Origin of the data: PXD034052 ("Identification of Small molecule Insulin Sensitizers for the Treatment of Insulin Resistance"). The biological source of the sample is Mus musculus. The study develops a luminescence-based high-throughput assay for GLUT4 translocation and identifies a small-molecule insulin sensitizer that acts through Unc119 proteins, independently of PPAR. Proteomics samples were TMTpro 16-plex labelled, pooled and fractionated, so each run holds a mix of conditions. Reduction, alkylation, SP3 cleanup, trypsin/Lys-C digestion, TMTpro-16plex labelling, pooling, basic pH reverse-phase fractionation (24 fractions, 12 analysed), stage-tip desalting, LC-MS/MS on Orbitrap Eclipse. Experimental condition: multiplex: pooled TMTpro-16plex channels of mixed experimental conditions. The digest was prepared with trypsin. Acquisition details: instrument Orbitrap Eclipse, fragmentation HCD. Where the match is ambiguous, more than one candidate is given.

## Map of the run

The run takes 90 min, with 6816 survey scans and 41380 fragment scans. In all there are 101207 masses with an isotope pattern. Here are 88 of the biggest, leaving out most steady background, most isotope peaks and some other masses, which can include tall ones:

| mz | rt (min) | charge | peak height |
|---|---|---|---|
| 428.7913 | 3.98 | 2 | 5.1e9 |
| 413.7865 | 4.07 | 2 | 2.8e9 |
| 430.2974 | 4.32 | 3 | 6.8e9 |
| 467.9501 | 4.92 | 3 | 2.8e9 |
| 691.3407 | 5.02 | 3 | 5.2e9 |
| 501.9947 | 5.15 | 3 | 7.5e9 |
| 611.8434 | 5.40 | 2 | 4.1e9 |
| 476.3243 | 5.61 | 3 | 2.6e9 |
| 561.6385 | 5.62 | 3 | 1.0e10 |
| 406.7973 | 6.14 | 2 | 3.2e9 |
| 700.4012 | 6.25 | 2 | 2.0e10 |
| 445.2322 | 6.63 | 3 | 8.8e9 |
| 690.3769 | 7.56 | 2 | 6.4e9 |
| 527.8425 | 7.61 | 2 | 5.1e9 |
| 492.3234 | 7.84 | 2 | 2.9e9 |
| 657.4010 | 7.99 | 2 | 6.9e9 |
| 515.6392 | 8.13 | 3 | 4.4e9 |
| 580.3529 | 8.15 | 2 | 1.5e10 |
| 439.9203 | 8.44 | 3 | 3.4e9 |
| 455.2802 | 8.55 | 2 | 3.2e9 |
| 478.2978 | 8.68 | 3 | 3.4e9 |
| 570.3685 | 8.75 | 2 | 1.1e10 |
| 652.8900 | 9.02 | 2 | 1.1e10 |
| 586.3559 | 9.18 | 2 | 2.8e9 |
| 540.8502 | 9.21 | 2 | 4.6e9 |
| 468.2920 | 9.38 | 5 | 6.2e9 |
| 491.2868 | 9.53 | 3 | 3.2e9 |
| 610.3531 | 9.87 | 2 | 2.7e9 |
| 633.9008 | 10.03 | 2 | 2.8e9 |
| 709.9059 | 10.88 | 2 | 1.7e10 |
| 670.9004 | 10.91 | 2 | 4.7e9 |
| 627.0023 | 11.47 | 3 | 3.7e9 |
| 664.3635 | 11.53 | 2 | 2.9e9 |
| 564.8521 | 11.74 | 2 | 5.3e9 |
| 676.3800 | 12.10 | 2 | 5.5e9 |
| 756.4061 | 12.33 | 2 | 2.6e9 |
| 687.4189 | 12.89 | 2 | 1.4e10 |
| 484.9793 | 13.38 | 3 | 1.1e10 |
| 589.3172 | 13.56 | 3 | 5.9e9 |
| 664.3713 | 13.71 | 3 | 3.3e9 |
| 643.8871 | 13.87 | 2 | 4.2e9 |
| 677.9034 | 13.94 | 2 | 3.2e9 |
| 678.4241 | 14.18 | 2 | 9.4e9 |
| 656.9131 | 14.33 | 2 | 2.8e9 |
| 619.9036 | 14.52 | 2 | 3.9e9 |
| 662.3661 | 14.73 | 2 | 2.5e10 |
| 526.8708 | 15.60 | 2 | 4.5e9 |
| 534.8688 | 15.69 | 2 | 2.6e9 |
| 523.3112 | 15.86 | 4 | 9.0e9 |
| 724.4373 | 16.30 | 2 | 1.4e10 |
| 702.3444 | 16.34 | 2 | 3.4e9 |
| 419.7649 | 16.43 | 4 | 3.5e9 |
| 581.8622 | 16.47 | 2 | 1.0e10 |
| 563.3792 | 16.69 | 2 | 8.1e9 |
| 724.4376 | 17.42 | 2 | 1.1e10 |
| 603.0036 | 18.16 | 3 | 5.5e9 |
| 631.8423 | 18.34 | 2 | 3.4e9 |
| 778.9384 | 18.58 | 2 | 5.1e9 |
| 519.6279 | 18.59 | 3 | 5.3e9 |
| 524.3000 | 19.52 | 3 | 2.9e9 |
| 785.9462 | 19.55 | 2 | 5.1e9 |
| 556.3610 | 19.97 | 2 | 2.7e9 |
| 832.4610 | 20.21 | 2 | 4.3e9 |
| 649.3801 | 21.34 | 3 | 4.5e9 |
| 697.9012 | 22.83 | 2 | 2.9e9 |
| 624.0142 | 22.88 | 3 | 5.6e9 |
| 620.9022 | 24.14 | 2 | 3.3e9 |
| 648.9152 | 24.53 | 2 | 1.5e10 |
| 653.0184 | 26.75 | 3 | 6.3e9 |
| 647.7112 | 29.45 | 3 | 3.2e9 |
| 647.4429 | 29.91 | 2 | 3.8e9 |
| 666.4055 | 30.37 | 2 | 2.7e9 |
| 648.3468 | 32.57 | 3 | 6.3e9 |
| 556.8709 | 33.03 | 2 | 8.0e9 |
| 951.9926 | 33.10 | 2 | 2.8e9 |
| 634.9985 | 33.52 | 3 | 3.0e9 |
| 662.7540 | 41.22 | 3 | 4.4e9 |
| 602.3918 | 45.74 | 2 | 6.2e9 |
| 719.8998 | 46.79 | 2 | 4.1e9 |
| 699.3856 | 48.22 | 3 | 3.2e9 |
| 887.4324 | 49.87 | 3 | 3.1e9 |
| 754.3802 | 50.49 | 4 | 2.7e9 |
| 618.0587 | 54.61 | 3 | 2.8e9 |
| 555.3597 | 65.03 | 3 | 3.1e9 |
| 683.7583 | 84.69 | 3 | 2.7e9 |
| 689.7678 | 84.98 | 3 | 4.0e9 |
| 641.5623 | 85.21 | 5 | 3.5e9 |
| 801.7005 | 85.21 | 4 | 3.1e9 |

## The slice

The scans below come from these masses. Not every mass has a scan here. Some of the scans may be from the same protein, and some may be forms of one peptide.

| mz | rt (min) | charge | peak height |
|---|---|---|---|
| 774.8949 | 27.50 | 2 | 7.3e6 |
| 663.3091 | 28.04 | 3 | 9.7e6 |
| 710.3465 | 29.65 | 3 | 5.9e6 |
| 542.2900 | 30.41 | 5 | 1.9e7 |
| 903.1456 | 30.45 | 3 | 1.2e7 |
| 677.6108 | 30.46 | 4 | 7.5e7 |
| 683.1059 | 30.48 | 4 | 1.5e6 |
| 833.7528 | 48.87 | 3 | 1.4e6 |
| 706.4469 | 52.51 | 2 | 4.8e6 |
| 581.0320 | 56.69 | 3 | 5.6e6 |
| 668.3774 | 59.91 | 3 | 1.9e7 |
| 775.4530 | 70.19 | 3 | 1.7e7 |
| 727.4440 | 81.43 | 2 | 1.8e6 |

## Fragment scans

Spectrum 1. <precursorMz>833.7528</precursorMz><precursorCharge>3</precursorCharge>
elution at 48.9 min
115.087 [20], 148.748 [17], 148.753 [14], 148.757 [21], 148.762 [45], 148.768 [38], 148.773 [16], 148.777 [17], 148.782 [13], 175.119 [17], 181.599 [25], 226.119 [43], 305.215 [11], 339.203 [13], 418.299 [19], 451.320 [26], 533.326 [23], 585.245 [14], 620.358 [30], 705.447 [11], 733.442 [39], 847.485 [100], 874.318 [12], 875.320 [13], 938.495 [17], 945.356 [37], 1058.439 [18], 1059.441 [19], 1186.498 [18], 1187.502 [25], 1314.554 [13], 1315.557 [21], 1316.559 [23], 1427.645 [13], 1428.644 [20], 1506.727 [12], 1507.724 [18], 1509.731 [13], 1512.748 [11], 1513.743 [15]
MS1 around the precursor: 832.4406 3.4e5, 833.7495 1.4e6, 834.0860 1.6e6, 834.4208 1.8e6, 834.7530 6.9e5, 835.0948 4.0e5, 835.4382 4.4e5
Assignments:
y1: 175.119
cleaved tag: 305.215
int PQL: 339.203
b1: 418.299
b2: 533.326
y4: 585.245
b3: 620.358
a4: 705.447
b4: 733.442
b5: 847.485
y6: 874.318
y6 13C: 875.320
y7: 945.356
y8: 1058.439
y8 13C: 1059.441
y9: 1186.498
y9 13C: 1187.502
y10: 1314.554
y10 13C: 1315.557
y10 13C2: 1316.559
y11: 1427.645
y11 13C: 1428.644
Match: (+304.21)-LDSLNPQLQQLAC(+57.02)EC(+57.02)YSR (secure)

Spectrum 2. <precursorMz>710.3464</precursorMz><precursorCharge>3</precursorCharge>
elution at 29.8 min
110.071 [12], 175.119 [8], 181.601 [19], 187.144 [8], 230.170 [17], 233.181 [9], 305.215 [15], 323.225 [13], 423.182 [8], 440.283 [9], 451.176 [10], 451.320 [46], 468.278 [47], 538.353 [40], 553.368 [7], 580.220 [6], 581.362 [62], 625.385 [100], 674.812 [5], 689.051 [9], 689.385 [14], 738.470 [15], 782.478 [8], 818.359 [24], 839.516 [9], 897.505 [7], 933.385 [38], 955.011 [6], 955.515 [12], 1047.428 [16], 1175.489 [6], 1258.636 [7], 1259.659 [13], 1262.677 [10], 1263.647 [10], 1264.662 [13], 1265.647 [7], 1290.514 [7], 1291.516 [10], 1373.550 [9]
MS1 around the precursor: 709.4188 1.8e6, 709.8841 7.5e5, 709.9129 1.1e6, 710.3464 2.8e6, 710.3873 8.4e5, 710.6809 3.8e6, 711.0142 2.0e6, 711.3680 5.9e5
Assignments: no assignments
Match: no confident match

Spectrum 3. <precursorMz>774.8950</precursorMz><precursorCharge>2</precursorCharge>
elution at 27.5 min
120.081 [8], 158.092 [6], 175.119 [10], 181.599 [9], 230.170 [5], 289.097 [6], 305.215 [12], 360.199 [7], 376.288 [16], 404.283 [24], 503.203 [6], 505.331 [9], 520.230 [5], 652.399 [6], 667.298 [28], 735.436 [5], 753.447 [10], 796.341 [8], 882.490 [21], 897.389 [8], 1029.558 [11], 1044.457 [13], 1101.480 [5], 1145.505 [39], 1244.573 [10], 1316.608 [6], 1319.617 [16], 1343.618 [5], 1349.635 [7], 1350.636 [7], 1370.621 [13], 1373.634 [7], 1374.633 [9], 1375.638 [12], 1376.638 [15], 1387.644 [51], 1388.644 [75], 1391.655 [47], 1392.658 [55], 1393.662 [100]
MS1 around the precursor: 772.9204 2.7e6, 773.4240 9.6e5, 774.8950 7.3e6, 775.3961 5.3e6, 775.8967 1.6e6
Assignments:
imm F: 120.081
y1-NH3: 158.092
y1: 175.119
cleaved tag: 305.215
y3: 360.199
a1: 376.288
b1: 404.283
y4-NH3: 503.203
b2: 505.331
y4: 520.230
b3: 652.399
y5: 667.298
b4-H2O: 735.436
b4: 753.447
y6: 796.341
b5: 882.490
y7: 897.389
b6: 1029.558
y8: 1044.457
y9: 1145.505
Match: (+304.21)-VTFTEFC(+57.02)QGR (secure)

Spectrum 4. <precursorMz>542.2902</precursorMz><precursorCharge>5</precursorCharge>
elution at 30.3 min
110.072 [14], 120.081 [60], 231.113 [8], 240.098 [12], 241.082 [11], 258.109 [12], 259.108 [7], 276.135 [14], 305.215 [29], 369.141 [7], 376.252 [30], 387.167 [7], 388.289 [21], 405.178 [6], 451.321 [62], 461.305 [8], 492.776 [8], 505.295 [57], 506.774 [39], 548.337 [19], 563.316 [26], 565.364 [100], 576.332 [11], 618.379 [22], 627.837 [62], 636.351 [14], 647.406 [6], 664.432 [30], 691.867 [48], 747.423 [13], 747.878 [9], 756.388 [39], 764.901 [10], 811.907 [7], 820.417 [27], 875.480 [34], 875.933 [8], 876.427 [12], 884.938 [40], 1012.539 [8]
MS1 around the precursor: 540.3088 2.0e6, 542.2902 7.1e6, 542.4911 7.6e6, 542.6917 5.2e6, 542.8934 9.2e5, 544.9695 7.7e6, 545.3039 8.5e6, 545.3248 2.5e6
Assignments:
imm H: 110.072
imm F: 120.081
int EQ-H2O: 240.098
int EQ: 258.109
int FQ: 276.135
cleaved tag: 305.215
b1: 376.252
int QEF-H2O: 387.167
int QEF: 405.178
y1: 451.321
b2: 505.295
b6²⁺: 506.774
y2-NH3: 548.337
b7²⁺: 563.316
y2: 565.364
b3: 618.379
b8²⁺: 627.837
y3-NH3: 647.406
y3: 664.432
b9²⁺: 691.867
b4: 747.423
b10-NH3²⁺: 747.878
b10²⁺: 756.388
b11-NH3²⁺: 811.907
b11²⁺: 820.417
b5: 875.480
b12-H2O²⁺: 875.933
b12-NH3²⁺: 876.427
b12²⁺: 884.938
b6: 1012.539
Match: (+304.21)-AELEQHLEQEQEFQVNK(+304.21) (secure)

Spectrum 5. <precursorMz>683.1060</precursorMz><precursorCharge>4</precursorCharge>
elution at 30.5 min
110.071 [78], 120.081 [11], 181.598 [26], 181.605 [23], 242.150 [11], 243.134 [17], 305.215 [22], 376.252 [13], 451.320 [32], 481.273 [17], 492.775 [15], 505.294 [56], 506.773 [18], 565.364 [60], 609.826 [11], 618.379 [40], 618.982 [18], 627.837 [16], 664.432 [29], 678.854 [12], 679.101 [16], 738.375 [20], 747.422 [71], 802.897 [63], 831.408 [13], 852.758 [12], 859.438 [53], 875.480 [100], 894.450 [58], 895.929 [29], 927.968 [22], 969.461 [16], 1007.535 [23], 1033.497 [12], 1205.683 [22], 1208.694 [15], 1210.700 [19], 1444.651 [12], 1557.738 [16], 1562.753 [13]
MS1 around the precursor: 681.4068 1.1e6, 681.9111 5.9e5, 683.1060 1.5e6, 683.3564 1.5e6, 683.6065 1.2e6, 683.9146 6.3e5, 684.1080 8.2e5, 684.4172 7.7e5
Compared with scan 4, this peptide measures about 21.98 Da heavier. The peaks in common include that scan's b3, b4, b5, b6²⁺, b8²⁺, y1, y2 and y3. Shifted by that mass, divided by the ion's charge: that scan's b12²⁺ to 895.929.
Assignments:
imm H: 110.071
imm F: 120.081
int EL: 243.134
cleaved tag: 305.215
b1: 376.252
y1: 451.320
b2: 505.294
b6²⁺: 506.773
y2: 565.364
y7²⁺: 609.826
b3: 618.379
y12³⁺: 618.982
b8²⁺: 627.837
y3: 664.432
p-NH3⁴⁺: 678.854
p-NH3⁴⁺ 13C: 679.101
y9²⁺: 738.375
b4: 747.422
y10²⁺: 802.897
y11²⁺: 859.438
b5: 875.480
b12²⁺: 895.929
y12²⁺: 927.968
b13²⁺: 969.461
b14²⁺: 1033.497
Match: (+304.21)-AELEQHLEQEQEFQVNK(+304.21) + a sodium ion in place of a proton (+21.982 Da) (site open) (probable)

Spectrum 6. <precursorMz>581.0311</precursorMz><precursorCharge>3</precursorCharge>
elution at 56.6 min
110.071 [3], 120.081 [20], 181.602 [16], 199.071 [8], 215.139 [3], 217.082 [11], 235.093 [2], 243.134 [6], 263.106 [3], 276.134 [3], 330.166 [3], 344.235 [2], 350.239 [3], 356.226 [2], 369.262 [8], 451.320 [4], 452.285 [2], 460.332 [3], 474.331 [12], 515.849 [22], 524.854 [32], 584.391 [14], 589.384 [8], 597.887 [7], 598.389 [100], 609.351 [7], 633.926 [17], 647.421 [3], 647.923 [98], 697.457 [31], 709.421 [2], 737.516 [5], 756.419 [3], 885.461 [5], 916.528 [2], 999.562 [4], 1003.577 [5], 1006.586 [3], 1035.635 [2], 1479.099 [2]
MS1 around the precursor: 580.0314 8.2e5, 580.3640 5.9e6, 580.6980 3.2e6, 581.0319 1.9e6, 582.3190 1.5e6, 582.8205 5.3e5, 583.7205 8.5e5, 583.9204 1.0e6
Assignments:
imm F: 120.081
int IT: 215.139
y2-H2O: 217.082
y2: 235.093
int LE: 243.134
y3-H2O: 330.166
b1²⁺: 369.262
b3²⁺: 474.331
b4-H2O²⁺: 515.849
b4²⁺: 524.854
b5-H2O²⁺: 589.384
b5²⁺: 598.389
b6²⁺: 647.923
b7²⁺: 697.457
b1: 737.516
Match: (+304.21)-K(+304.21)PITFVVLES (secure)

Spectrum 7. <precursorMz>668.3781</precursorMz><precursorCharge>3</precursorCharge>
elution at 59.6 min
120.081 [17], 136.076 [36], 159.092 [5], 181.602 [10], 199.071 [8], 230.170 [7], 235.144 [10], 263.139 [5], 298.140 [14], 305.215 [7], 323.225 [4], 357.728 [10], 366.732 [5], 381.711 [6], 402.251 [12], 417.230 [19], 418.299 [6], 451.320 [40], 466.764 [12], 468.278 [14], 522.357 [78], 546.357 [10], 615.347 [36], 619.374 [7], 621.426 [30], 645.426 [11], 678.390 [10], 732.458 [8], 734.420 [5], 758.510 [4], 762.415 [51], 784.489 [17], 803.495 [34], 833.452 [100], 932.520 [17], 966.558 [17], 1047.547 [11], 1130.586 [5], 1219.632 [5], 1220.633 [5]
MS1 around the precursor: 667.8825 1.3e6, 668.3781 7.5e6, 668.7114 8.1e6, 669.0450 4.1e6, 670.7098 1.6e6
Assignments:
imm F: 120.081
imm Y: 136.076
int YV-CO: 235.144
int YV: 263.139
cleaved tag: 305.215
y1: 451.320
b1: 468.278
y2: 522.357
b2: 615.347
y3: 621.426
a3: 734.420
b3: 762.415
y4: 784.489
b4: 833.452
b5: 932.520
b6: 1047.547
b7-H2O: 1130.586
b8: 1219.632
b8 13C: 1220.633
Match: (+304.21)-YFFAVDTAYVAK(+304.21) (secure)

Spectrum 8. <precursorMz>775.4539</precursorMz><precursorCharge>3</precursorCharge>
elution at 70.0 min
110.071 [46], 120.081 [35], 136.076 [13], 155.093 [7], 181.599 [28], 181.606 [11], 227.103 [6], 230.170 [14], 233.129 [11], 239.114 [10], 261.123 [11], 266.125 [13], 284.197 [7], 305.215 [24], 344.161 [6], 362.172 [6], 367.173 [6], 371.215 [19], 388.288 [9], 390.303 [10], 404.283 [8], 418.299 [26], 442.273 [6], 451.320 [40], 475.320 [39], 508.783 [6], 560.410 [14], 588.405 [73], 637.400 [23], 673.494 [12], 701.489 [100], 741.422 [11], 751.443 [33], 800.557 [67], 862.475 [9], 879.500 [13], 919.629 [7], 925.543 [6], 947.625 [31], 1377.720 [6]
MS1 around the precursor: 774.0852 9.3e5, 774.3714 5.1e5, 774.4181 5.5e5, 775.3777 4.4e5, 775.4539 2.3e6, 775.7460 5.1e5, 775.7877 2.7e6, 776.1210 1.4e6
Assignments:
imm H: 110.071
imm F: 120.081
imm Y: 136.076
int PY-CO: 233.129
int TH: 239.114
int PY: 261.123
int HQ: 266.125
int GLL: 284.197
cleaved tag: 305.215
int PYT-H2O: 344.161
int PYT: 362.172
int THQ: 367.173
a1: 390.303
b1: 418.299
y1: 451.320
b2: 475.320
y5²⁺: 508.783
a3: 560.410
b3: 588.405
y2: 637.400
a4: 673.494
b4: 701.489
y3: 751.443
b5: 800.557
y4-NH3: 862.475
y4: 879.500
a6: 919.629
b6: 947.625
y8: 1377.720
Match: (+304.21)-LGLLVFPYTHQNWK(+304.21) (secure)

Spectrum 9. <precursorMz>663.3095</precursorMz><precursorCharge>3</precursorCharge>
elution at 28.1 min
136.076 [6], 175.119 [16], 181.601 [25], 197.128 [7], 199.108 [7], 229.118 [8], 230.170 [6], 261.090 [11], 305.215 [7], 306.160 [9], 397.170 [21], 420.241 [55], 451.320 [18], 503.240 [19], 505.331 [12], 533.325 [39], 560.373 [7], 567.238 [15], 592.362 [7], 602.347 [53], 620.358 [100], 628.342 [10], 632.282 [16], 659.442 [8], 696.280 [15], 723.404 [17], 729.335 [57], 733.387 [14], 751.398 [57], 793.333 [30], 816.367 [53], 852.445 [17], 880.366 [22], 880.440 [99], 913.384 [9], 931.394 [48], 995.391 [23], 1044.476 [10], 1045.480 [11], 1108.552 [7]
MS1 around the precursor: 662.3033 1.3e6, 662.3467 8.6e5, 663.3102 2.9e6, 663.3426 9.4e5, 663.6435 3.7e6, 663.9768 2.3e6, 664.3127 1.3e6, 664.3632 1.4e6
Assignments:
y1: 175.119
int ID: 229.118
int ME: 261.090
cleaved tag: 305.215
y2: 306.160
y6²⁺: 397.170
b1: 420.241
y4-CH4SO: 503.240
a2: 505.331
b2: 533.325
y4: 567.238
a3: 592.362
b3-H2O: 602.347
b3: 620.358
y5-CH4SO: 632.282
y5: 696.280
a4: 723.404
y6-CH4SO: 729.335
b4-H2O: 733.387
b4: 751.398
y6: 793.333
y7-CH4SO: 816.367
a5: 852.445
y7: 880.366
b5: 880.440
y8-CH4SO: 931.394
y8: 995.391
y9-CH4SO: 1044.476
y9-CH4SO 13C: 1045.480
b7: 1108.552
Match: (+304.21)-DISMEIDSPENM(+15.99)MR (probable); else (+304.21)-DISMEIDSPENMM(+15.99)R (outside chance)
These differ only in where the modification sits.

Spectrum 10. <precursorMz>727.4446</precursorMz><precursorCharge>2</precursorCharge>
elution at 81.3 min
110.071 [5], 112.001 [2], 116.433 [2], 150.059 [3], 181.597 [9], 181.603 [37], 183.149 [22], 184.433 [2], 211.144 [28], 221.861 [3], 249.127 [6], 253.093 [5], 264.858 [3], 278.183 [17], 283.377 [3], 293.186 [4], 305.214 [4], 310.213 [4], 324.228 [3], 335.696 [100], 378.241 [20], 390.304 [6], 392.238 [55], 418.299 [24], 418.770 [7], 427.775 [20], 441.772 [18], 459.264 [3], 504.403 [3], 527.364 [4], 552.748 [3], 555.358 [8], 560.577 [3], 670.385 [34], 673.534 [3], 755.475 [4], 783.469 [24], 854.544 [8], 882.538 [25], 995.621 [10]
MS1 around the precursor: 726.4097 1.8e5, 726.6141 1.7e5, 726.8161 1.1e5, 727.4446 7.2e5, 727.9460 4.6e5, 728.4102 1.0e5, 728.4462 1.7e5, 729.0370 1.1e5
Assignments:
imm H: 110.071
y1: 150.059
y2: 249.127
cleaved tag: 305.214
int VLP: 310.213
int LPL: 324.228
a1: 390.304
b1: 418.299
b5²⁺: 441.772
y4: 459.264
a2: 527.364
b2: 555.358
b3: 670.385
a4: 755.475
b4: 783.469
a5: 854.544
b5: 882.538
b6: 995.621
Match: (+304.21)-LHDLVLPLVM (secure)

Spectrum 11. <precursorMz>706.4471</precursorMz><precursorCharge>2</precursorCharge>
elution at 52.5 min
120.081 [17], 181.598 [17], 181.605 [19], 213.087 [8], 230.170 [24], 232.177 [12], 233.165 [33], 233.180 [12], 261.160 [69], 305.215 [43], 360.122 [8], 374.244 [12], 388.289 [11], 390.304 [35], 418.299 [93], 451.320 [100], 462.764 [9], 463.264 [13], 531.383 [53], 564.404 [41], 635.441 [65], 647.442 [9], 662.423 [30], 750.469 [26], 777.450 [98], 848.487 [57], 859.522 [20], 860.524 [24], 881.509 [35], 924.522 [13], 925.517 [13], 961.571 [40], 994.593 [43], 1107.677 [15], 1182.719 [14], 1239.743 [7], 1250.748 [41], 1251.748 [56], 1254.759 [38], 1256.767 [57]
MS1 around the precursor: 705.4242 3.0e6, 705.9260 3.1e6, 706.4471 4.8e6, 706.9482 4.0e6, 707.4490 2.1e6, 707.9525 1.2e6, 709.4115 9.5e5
Assignments:
cleaved tag: 305.215
a1: 390.304
b1: 418.299
y1: 451.320
b2: 531.383
y2: 564.404
y3: 635.441
b3: 662.423
y4: 750.469
b4: 777.450
b5: 848.487
y5: 881.509
b6: 961.571
y6: 994.593
Match: (+304.21)-LLMDALK(+304.21) (secure)

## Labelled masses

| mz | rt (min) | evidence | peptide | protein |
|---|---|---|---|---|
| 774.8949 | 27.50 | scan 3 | (+304.21)-VTFTEFC(+57.02)QGR | Mettl16 |
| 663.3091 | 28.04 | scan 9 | (+304.21)-DISMEIDSPENM(+15.99)MR (site uncertain) | Ccdc6 |
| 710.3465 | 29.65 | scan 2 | not assigned | - |
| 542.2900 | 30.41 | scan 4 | (+304.21)-AELEQHLEQEQEFQVNK(+304.21) | Ccdc6 |
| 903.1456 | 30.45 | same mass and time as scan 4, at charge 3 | (+304.21)-AELEQHLEQEQEFQVNK(+304.21) | Ccdc6 |
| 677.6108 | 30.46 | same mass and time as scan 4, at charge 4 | (+304.21)-AELEQHLEQEQEFQVNK(+304.21) | Ccdc6 |
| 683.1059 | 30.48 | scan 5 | (+304.21)-AELEQHLEQEQEFQVNK(+304.21) with a sodium ion in place of a proton (+21.982 Da) (unlocalised) | Ccdc6 |
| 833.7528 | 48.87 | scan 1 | (+304.21)-LDSLNPQLQQLAC(+57.02)EC(+57.02)YSR | Pelp1 |
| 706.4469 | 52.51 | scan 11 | (+304.21)-LLMDALK(+304.21) | Mettl16 |
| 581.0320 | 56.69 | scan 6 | (+304.21)-K(+304.21)PITFVVLES | Mettl16 |
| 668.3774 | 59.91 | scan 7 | (+304.21)-YFFAVDTAYVAK(+304.21) | Yif1a |
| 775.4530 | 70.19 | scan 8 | (+304.21)-LGLLVFPYTHQNWK(+304.21) | Yif1a |
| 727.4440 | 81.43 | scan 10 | (+304.21)-LHDLVLPLVM | Pelp1 |

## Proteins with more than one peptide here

- Scans 1 and 10: 2 peptides of Proline-, glutamic acid- and leucine-rich protein 1 (Pelp1, Q9DBD5). These scans cover residues 225-242 and 549-558 of its 1123 residues.
- Scans 3, 6 and 11: 3 peptides of RNA N(6)-adenosine-methyltransferase METTL16 (Mettl16, Q9CQG2). These scans cover residues 165-171, 270-279 and 310-319 of its 553 residues.
- Scans 4, 5 and 9: 2 peptides of Coiled-coil domain-containing protein 6 (Ccdc6, D3YZP9). These scans cover residues 150-166 and 240-253 of its 469 residues.
- Scans 7 and 8: 2 peptides of Protein YIF1A (Yif1a, Q91XB7). These scans cover residues 93-104 and 106-119 of its 293 residues.